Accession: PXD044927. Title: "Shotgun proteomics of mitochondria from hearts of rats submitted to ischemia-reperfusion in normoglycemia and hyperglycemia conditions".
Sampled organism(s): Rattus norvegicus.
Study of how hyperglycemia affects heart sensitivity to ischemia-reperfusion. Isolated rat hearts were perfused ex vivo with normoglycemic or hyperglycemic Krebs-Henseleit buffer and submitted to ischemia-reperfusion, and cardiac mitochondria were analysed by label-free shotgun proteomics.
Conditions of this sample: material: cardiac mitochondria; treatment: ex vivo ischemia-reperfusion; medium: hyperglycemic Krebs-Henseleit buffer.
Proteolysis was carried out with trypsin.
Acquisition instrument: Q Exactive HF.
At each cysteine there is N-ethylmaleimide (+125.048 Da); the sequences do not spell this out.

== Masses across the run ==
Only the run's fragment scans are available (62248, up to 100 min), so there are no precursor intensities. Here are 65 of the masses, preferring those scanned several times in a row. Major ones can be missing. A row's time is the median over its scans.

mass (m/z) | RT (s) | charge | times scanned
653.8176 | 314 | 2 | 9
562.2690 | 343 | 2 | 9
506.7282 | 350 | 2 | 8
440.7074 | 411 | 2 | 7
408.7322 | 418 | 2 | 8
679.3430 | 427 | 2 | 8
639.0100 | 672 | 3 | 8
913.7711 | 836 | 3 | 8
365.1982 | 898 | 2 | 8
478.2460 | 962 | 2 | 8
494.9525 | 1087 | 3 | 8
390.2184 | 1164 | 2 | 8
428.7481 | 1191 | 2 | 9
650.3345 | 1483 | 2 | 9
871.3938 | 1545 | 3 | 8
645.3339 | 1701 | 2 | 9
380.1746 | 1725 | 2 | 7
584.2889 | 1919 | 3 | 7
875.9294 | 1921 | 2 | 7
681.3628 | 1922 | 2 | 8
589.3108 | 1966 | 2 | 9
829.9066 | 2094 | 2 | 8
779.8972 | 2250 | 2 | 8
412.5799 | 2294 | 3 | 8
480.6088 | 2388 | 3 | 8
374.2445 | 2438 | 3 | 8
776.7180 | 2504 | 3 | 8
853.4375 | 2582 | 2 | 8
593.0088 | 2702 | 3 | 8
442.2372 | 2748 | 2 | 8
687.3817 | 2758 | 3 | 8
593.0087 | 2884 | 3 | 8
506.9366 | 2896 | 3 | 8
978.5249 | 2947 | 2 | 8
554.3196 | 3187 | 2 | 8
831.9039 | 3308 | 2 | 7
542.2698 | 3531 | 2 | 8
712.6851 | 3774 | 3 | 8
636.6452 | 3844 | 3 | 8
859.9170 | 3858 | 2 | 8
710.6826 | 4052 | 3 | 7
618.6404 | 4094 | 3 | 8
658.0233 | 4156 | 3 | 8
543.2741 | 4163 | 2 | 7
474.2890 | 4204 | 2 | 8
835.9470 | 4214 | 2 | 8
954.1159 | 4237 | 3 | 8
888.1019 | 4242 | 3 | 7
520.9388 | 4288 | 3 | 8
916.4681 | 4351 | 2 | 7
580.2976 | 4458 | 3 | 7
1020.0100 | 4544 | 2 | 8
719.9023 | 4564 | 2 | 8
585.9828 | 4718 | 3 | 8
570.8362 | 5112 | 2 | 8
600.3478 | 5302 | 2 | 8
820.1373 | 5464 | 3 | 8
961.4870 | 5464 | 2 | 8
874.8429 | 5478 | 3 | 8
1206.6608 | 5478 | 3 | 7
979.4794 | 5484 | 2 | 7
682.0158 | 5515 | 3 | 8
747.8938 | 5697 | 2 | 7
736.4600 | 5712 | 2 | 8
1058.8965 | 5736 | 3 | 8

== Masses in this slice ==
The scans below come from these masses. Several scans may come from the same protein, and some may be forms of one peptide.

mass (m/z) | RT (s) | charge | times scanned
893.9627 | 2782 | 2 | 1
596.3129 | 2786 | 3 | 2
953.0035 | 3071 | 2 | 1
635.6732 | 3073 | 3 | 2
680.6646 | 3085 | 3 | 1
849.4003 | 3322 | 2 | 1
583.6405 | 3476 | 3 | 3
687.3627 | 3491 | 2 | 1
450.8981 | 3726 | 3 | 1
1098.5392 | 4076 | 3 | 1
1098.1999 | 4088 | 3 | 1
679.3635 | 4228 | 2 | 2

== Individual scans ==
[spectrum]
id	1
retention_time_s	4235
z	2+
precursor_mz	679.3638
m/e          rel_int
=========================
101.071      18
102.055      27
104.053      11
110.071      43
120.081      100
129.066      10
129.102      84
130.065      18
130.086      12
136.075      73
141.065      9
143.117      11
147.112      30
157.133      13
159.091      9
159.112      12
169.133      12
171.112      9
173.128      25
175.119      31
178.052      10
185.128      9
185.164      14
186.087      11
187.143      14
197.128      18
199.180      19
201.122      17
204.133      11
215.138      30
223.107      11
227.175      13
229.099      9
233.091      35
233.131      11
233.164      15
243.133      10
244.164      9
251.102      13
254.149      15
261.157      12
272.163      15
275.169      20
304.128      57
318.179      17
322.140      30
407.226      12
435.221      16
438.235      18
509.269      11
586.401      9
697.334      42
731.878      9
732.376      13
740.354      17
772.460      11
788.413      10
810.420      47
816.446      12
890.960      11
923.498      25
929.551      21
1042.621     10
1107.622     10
Sequence: YSALILGMAYGAK
Estimated confidence: confident
Protein: ATP synthase F(0) complex subunit e, mitochondrial (Atp5me, P29419)
Peak identities:
m/z 104.053: imm M
m/z 129.102: y1-H2O
m/z 130.086: y1-NH3
m/z 136.075: imm Y
m/z 147.112: y1
m/z 201.122: y2-NH3
m/z 223.107: a2
m/z 233.091: b2-H2O
m/z 251.102: b2
m/z 275.169: y3
m/z 304.128: b3-H2O
m/z 322.140: b3
m/z 407.226: a4
m/z 435.221: b4
m/z 438.235: y4
m/z 509.269: y5
m/z 697.334: y7
m/z 810.420: y8
m/z 923.498: y9
m/z 1107.622: y11

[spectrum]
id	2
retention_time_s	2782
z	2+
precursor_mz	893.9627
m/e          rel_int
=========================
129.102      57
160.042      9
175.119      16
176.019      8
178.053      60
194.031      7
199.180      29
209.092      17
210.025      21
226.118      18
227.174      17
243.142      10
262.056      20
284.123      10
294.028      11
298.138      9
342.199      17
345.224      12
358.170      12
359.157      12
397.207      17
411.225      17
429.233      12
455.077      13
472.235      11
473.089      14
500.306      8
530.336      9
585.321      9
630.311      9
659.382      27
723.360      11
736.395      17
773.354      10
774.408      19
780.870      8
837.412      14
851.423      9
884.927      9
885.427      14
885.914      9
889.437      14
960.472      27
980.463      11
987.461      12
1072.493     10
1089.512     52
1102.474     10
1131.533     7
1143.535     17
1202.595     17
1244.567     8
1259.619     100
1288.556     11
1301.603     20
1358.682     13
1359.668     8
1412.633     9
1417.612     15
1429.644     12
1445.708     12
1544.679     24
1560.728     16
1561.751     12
Sequence: ILDSVGIEADDERLNK
Estimated confidence: confident
Protein: Large ribosomal subunit protein P2 (Rplp2, P02401)
Peak identities:
m/z 129.102: y1-H2O
m/z 199.180: a2
m/z 227.174: b2
m/z 243.142: y2-H2O
m/z 342.199: b3
m/z 359.157: int(DSVG)
m/z 411.225: b4-H2O
m/z 429.233: b4
m/z 530.336: y4
m/z 585.321: b6
m/z 630.311: y11++
m/z 659.382: y5
m/z 723.360: y13++
m/z 774.408: y6
m/z 780.870: y14++
m/z 837.412: y15++
m/z 889.437: y7
m/z 960.472: y8
m/z 1072.493: y9-NH3
m/z 1089.512: y9
m/z 1202.595: y10
m/z 1259.619: y11
m/z 1358.682: y12
m/z 1445.708: y13
m/z 1560.728: y14

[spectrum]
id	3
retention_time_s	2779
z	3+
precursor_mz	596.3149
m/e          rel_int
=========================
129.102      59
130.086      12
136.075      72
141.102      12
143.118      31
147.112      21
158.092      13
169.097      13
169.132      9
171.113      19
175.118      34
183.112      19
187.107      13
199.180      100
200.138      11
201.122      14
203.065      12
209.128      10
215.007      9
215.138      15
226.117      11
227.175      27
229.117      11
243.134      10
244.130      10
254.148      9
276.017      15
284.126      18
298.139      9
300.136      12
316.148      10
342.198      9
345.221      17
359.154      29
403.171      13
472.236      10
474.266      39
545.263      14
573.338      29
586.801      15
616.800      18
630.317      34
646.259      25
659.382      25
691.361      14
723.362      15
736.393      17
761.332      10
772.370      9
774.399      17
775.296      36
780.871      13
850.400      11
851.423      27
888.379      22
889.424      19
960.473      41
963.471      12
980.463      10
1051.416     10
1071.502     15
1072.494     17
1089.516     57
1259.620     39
Same neutral mass as scan 2, in a different charge state and at about the same time. Recurring here: scan 2's y6, y7, y8, y9, y11, y11++, y13++ and y14++.
Sequence: ILDSVGIEADDERLNK
Estimated confidence: fairly confident
Protein: Large ribosomal subunit protein P2 (Rplp2, P02401)
Peak identities:
m/z 129.102: y1-H2O
m/z 130.086: y1-NH3
m/z 147.112: y1
m/z 199.180: a2
m/z 227.175: b2
m/z 244.130: y2-NH3
m/z 298.139: int(LDS-H2O)
m/z 316.148: int(LDS)
m/z 342.198: b3
m/z 359.154: int(DSVG)
m/z 545.263: y9++
m/z 630.317: y11++
m/z 659.382: y5
m/z 723.362: y13++
m/z 772.370: y14-NH3++
m/z 774.399: y6
m/z 780.871: y14++
m/z 889.424: y7
m/z 960.473: y8
m/z 1071.502: y9-H2O
m/z 1072.494: y9-NH3
m/z 1089.516: y9
m/z 1259.620: y11

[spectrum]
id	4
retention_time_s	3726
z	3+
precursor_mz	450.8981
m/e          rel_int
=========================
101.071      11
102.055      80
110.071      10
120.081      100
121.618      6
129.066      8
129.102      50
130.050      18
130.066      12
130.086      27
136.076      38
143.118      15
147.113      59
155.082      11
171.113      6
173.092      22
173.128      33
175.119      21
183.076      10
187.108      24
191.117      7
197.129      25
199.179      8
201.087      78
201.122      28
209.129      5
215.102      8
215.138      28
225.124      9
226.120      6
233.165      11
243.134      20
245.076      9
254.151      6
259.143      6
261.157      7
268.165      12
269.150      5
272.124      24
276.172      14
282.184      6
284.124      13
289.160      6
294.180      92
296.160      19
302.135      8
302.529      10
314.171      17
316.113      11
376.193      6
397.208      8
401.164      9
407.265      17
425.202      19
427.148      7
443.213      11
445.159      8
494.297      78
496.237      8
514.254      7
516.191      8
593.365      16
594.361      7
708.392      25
Sequence: ELAEAEDVSIFK
Estimated confidence: confident
Protein: ATP synthase F(0) complex subunit e, mitochondrial (Atp5me, P29419)
Peak identities:
m/z 102.055: a1
m/z 120.081: imm F
m/z 129.102: y1-H2O
m/z 130.086: y1-NH3
m/z 147.113: y1
m/z 173.092: int(AE-CO)
m/z 173.128: int(SI-CO)
m/z 183.076: int(AE-H2O)
m/z 187.108: int(VS)
m/z 201.087: int(AE)
m/z 201.122: int(SI)
m/z 215.102: int(DV)
m/z 215.138: a2
m/z 225.124: b2-H2O
m/z 243.134: b2
m/z 245.076: int(ED)
m/z 272.124: int(AEA)
m/z 276.172: y2-H2O
m/z 284.124: int(DVS-H2O)
m/z 294.180: y2
m/z 296.160: b3-H2O
m/z 302.135: int(DVS)
m/z 314.171: b3
m/z 316.113: int(AED)
m/z 401.164: int(AEAE)
m/z 407.265: y3
m/z 425.202: b4-H2O
m/z 443.213: b4
m/z 445.159: int(EAED)
m/z 494.297: y4
m/z 496.237: b5-H2O
m/z 514.254: b5
m/z 593.365: y5
m/z 708.392: y6

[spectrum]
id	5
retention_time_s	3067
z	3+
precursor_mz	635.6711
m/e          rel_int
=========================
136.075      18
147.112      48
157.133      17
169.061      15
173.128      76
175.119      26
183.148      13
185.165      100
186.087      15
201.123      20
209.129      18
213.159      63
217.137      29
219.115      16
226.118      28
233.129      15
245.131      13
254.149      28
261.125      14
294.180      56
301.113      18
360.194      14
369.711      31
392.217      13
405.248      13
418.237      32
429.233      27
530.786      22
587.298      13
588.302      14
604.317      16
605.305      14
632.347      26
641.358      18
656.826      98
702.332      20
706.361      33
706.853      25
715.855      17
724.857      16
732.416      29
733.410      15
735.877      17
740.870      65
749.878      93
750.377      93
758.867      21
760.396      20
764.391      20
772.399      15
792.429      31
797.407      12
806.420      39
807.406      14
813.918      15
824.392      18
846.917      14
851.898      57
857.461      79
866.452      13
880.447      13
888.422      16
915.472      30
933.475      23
Sequence: RIERELAEAEDVSIFK
Estimated confidence: fairly confident
Protein: ATP synthase F(0) complex subunit e, mitochondrial (Atp5me, P29419)
Peak identities:
m/z 147.112: y1
m/z 294.180: y2
m/z 656.826: b11++
m/z 706.361: b12++
m/z 740.870: b13-H2O++
m/z 749.878: b13++
m/z 750.377: b13++ isotope
m/z 797.407: b14-H2O++
m/z 806.420: b14++

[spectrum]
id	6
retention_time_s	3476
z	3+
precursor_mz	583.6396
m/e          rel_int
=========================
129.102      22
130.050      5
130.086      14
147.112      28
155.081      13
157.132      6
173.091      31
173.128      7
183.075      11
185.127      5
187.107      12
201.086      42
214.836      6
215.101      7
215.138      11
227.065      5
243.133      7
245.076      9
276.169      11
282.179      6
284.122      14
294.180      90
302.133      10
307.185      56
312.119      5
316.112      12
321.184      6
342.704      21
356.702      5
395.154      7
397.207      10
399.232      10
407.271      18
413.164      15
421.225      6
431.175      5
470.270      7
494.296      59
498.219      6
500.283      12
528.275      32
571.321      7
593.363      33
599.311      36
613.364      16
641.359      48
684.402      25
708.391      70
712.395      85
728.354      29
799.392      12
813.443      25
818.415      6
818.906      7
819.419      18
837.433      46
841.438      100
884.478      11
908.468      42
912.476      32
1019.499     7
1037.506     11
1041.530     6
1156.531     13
Relative to scan 4, this peptide measures about 398.22 Da heavier. Shared peaks include that scan's y1, y2, y4, y5 and y6. Shifted by that mass: scan 4's b2 to 641.359 (b5 here), b3 to 712.395 (b6 here), b4 to 841.438 (b7 here), b5 to 912.476 (b8 here).
Sequence: IERELAEAEDVSIFK
Estimated confidence: confident
Protein: ATP synthase F(0) complex subunit e, mitochondrial (Atp5me, P29419)
Peak identities:
m/z 129.102: y1-H2O
m/z 130.086: y1-NH3
m/z 147.112: y1
m/z 157.132: int(LA-CO)
m/z 173.091: int(AE-CO)
m/z 183.075: int(AE-H2O)
m/z 185.127: int(LA)
m/z 187.107: int(VS)
m/z 201.086: int(AE)
m/z 215.101: int(DV)
m/z 215.138: a2
m/z 227.065: int(ED-H2O)
m/z 243.133: b2
m/z 245.076: int(ED)
m/z 276.169: y2-H2O
m/z 284.122: int(DVS-H2O)
m/z 294.180: y2
m/z 302.133: int(DVS)
m/z 316.112: int(AED)
m/z 321.184: b5++
m/z 356.702: b6++
m/z 399.232: b3
m/z 421.225: b7++
m/z 431.175: int(EDVS)
m/z 470.270: int(RELA)
m/z 494.296: y4
m/z 500.283: a4
m/z 528.275: b4
m/z 593.363: y5
m/z 613.364: a5
m/z 641.359: b5
m/z 684.402: a6
m/z 708.391: y6
m/z 712.395: b6
m/z 813.443: a7
m/z 818.415: y14++
m/z 819.419: y7-H2O
m/z 837.433: y7
m/z 841.438: b7
m/z 884.478: a8
m/z 908.468: y8
m/z 912.476: b8
m/z 1019.499: y9-H2O
m/z 1037.506: y9

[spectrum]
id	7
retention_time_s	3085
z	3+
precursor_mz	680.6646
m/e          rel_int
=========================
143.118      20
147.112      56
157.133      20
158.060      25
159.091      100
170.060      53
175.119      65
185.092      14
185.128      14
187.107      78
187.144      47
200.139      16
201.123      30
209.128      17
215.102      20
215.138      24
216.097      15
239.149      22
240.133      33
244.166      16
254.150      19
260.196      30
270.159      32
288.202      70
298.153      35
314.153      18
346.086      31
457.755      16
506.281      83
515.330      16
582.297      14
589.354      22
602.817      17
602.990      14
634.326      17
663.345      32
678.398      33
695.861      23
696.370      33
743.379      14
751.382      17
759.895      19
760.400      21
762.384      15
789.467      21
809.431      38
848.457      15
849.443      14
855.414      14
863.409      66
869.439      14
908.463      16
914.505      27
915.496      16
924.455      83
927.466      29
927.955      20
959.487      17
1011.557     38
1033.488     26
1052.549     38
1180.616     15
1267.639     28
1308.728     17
Sequence: WKDDDISQKDMYNIIR
Estimated confidence: confident
Protein: Holocytochrome c-type synthase (Hccs, D3ZL85)
Peak identities:
m/z 159.091: imm W
m/z 175.119: y1
m/z 288.202: y2
m/z 298.153: b2-NH3
m/z 346.086: int(DDD)
m/z 515.330: y4
m/z 582.297: y9-NH3++
m/z 634.326: y10++
m/z 678.398: y5
m/z 809.431: y6
m/z 863.409: y14++
m/z 924.455: y7
m/z 927.466: y15++
m/z 1052.549: y8
m/z 1180.616: y9
m/z 1267.639: y10

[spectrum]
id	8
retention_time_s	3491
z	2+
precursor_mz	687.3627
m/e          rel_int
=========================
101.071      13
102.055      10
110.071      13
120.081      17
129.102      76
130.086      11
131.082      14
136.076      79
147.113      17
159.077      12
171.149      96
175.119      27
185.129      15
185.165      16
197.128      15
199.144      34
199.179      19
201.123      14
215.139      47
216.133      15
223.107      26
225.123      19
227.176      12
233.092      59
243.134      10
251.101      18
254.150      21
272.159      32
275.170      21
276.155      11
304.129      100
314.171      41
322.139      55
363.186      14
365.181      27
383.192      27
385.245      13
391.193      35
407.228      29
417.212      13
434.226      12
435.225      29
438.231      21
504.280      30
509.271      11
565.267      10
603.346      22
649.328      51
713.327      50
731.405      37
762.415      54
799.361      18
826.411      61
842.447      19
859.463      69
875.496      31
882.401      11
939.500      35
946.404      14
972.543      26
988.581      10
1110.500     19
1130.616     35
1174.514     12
Relative to scan 1, this peptide measures about 16.00 Da heavier. Shared peaks include that scan's b2, b3, b4, y1, y3, y4 and y5. Moved by the same mass: that scan's y7 to 713.327, y8 to 826.411, y9 to 939.500.
Sequence: YSALILGM[+15.9949]AYGAK
Estimated confidence: confident
Protein: ATP synthase F(0) complex subunit e, mitochondrial (Atp5me, P29419)
Peak identities:
m/z 129.102: y1-H2O
m/z 130.086: y1-NH3
m/z 136.076: imm Y
m/z 147.113: y1
m/z 201.123: y2-NH3
m/z 223.107: a2
m/z 233.092: b2-H2O
m/z 251.101: b2
m/z 254.150: int(SAL-H2O)
m/z 272.159: int(SAL)
m/z 275.170: y3
m/z 304.129: b3-H2O
m/z 322.139: b3
m/z 385.245: int(SALI)
m/z 407.228: a4
m/z 417.212: b4-H2O
m/z 435.225: b4
m/z 438.231: y4
m/z 509.271: y5
m/z 649.328: y7-CH4SO
m/z 713.327: y7
m/z 762.415: y8-CH4SO
m/z 826.411: y8
m/z 875.496: y9-CH4SO
m/z 939.500: y9
m/z 988.581: y10-CH4SO
Apparently also in the isolation window: VVDLM[+15.9949]AYMASKE/2 at m/z 686.83, with b2 199.144, y2 276.155, b3 314.171, y3 363.186, y4 434.226, y5 565.267, y7 799.361, y8 946.404, y10 1174.514

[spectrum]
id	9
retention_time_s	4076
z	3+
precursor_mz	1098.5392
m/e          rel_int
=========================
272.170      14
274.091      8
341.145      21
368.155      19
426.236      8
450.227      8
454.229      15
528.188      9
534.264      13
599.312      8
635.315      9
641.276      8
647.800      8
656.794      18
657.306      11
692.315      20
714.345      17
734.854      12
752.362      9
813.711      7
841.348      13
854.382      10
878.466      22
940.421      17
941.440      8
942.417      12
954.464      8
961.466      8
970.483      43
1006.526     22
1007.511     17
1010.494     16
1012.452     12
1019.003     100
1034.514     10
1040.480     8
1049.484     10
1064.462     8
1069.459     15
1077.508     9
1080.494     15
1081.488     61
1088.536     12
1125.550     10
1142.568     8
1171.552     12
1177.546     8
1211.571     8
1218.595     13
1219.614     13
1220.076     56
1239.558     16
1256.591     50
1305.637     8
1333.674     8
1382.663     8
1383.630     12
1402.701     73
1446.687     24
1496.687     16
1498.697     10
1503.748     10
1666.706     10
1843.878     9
Sequence: NKENLDPSNLMPPPNQTPSPDQPFALSTSR as its M+1 isotope
Estimated confidence: fairly confident
Protein: Holocytochrome c-type synthase (Hccs, D3ZL85)
Peak identities:
m/z 341.145: int(PDQ)
m/z 450.227: y4
m/z 534.264: int(PPPNQ)
m/z 599.312: b5
m/z 635.315: int(PPPNQT)
m/z 714.345: b6
m/z 752.362: y14++
m/z 878.466: y8
m/z 961.466: y18-H2O++
m/z 970.483: y18++
m/z 1006.526: y9
m/z 1010.494: y19-NH3++
m/z 1012.452: b9
m/z 1019.003: y19++
m/z 1077.508: b20-H2O++
m/z 1125.550: b10
m/z 1218.595: y11
m/z 1239.558: b11-NH3
m/z 1256.591: b11
m/z 1305.637: y12
m/z 1402.701: y13
m/z 1503.748: y14

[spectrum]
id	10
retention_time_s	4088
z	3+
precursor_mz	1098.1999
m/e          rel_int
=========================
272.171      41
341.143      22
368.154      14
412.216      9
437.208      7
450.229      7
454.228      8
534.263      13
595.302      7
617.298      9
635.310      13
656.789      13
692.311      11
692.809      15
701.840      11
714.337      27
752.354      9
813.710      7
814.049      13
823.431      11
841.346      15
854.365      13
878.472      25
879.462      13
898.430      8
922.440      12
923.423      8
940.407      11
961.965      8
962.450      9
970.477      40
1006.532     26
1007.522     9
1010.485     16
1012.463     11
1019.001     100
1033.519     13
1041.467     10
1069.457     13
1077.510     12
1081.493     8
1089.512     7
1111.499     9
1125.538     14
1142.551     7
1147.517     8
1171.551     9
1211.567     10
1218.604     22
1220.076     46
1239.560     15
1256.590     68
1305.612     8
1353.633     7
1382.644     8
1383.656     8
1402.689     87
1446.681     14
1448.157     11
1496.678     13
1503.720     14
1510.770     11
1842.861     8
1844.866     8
Sequence: NKENLDPSNLMPPPNQTPSPDQPFALSTSR
Estimated confidence: fairly confident
Protein: Holocytochrome c-type synthase (Hccs, D3ZL85)
Peak identities:
m/z 341.143: int(PDQ)
m/z 412.216: int(PSNL)
m/z 450.229: y4
m/z 534.263: int(PPPNQ)
m/z 635.310: int(PPPNQT)
m/z 701.840: y13++
m/z 714.337: b6
m/z 878.472: y8
m/z 898.430: b8
m/z 961.965: y18-NH3++
m/z 970.477: y18++
m/z 1006.532: y9
m/z 1010.485: y19-NH3++
m/z 1012.463: b9
m/z 1019.001: y19++
m/z 1077.510: b20-H2O++
m/z 1125.538: b10
m/z 1218.604: y11
m/z 1239.560: b11-NH3
m/z 1256.590: b11
m/z 1305.612: y12
m/z 1353.633: b12
m/z 1402.689: y13
m/z 1503.720: y14
m/z 1842.861: y17

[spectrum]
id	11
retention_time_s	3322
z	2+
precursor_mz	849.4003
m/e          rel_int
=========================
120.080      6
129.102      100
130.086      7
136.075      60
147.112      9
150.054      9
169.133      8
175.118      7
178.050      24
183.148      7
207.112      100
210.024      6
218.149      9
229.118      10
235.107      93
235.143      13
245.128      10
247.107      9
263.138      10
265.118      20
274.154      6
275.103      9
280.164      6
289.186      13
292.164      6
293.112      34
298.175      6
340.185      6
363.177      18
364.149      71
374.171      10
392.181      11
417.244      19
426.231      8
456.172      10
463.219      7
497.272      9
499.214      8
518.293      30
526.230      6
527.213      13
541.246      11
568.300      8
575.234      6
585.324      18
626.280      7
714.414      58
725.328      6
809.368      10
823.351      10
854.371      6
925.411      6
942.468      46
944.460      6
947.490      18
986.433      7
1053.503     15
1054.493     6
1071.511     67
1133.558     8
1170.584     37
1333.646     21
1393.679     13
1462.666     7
Sequence: AYEYVECPVTGAAAK as its M+1 isotope
Estimated confidence: confident
Protein: Holocytochrome c-type synthase (Hccs, D3ZL85)
Peak identities:
m/z 129.102: y1-H2O
m/z 130.086: y1-NH3
m/z 136.075: imm Y
m/z 147.112: y1
m/z 207.112: a2
m/z 218.149: y2
m/z 229.118: int(VE)
m/z 235.107: b2
m/z 235.143: int(YV-CO)
m/z 263.138: int(YV)
m/z 265.118: int(YE-CO)
m/z 275.103: int(YE-H2O)
m/z 280.164: int(PVT-H2O)
m/z 289.186: y3
m/z 293.112: int(YE)
m/z 298.175: int(PVT)
m/z 364.149: b3
m/z 374.171: int(EYV-H2O)
m/z 392.181: int(EYV)
m/z 417.244: y5
m/z 426.231: int(PVTGA)
m/z 456.172: int(YEY)
m/z 463.219: y9-NH3++
m/z 497.272: int(PVTGAA)
m/z 499.214: a4
m/z 518.293: y6
m/z 526.230: int(CPVT)
m/z 527.213: b4
m/z 626.280: b5
m/z 714.414: y8
m/z 942.468: y9
m/z 1053.503: y10-H2O
m/z 1054.493: y10-NH3
m/z 1071.511: y10
m/z 1170.584: y11
m/z 1333.646: y12

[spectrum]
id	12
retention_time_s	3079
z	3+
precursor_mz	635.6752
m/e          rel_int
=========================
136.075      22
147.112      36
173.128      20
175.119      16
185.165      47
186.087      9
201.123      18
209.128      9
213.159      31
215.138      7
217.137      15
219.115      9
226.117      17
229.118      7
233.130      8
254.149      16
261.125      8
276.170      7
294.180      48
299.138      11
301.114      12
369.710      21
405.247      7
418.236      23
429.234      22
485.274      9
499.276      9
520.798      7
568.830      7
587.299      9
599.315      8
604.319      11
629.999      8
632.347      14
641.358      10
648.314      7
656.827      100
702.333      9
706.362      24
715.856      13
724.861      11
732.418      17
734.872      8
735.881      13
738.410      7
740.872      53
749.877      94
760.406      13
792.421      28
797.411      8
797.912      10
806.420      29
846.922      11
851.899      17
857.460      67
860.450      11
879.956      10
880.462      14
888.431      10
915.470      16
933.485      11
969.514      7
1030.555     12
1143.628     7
The same precursor as scan 5 and at about the same time. The peaks in common include scan 5's b11++, b12++, b13++, b14++, y1 and y2.
Sequence: RIERELAEAEDVSIFK
Estimated confidence: fairly confident
Protein: ATP synthase F(0) complex subunit e, mitochondrial (Atp5me, P29419)
Peak identities:
m/z 147.112: y1
m/z 276.170: y2-H2O
m/z 294.180: y2
m/z 499.276: b8++
m/z 599.315: b10++
m/z 629.999: precursor-NH3+++
m/z 648.314: b11-NH3++
m/z 656.827: b11++
m/z 706.362: b12++
m/z 740.872: b13-H2O++
m/z 749.877: b13++
m/z 797.411: b14-H2O++
m/z 797.912: b14-NH3++
m/z 806.420: b14++
m/z 879.956: b15++
m/z 880.462: b15++ isotope

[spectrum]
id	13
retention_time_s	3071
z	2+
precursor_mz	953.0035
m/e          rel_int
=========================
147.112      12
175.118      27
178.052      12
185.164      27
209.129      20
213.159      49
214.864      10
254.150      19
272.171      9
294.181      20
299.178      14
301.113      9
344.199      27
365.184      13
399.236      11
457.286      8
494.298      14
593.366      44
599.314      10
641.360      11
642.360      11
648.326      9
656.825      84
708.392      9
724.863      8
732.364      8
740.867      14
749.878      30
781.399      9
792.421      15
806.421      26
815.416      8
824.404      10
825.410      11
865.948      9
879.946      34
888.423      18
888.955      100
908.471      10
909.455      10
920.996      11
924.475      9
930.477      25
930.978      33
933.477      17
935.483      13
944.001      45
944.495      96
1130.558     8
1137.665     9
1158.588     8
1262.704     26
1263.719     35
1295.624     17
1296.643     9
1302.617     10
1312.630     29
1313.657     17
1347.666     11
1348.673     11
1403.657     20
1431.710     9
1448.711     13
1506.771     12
Same neutral mass as scan 5, at another charge and at about the same time. The peaks in common include that scan's b11++, b13++, b14++, y1 and y2.
Sequence: RIERELAEAEDVSIFK
Estimated confidence: confident
Protein: ATP synthase F(0) complex subunit e, mitochondrial (Atp5me, P29419)
Peak identities:
m/z 147.112: y1
m/z 294.181: y2
m/z 399.236: b3
m/z 494.298: y4
m/z 593.366: y5
m/z 599.314: b10++
m/z 656.825: b11++
m/z 708.392: y6
m/z 740.867: b13-H2O++
m/z 749.878: b13++
m/z 806.421: b14++
m/z 865.948: y15-H2O++
m/z 879.946: b15++
m/z 908.471: y8
m/z 944.001: precursor-H2O++
m/z 944.495: precursor-NH3++
m/z 1295.624: b11-NH3
m/z 1506.771: y13

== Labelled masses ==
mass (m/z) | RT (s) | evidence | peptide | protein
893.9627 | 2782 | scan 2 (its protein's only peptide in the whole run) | ILDSVGIEADDERLNK | Rplp2 (rests on one peptide)
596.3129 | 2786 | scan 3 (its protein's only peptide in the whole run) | ILDSVGIEADDERLNK | Rplp2 (rests on one peptide)
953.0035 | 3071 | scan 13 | RIERELAEAEDVSIFK | Atp5me
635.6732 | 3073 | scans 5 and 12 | RIERELAEAEDVSIFK | Atp5me
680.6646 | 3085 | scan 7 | WKDDDISQKDMYNIIR | Hccs
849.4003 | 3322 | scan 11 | AYEYVECPVTGAAAK as its M+1 isotope | Hccs
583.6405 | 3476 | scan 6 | IERELAEAEDVSIFK | Atp5me
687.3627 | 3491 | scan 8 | YSALILGM[+15.9949]AYGAK | Atp5me
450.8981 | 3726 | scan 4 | ELAEAEDVSIFK | Atp5me
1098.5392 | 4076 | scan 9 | NKENLDPSNLMPPPNQTPSPDQPFALSTSR as its M+1 isotope | Hccs
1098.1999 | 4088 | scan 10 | NKENLDPSNLMPPPNQTPSPDQPFALSTSR | Hccs
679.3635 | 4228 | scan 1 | YSALILGMAYGAK | Atp5me

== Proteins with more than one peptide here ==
- Scans 1, 4, 5, 6, 8, 12 and 13: 4 peptides of ATP synthase F(0) complex subunit e, mitochondrial (Atp5me, P29419). These scans cover residues 16-28 and 56-71 of its 71 residues.
- Scans 7, 9, 10 and 11: 3 peptides of Holocytochrome c-type synthase (Hccs, D3ZL85). These scans cover residues 66-110 and 143-158 of its 274 residues.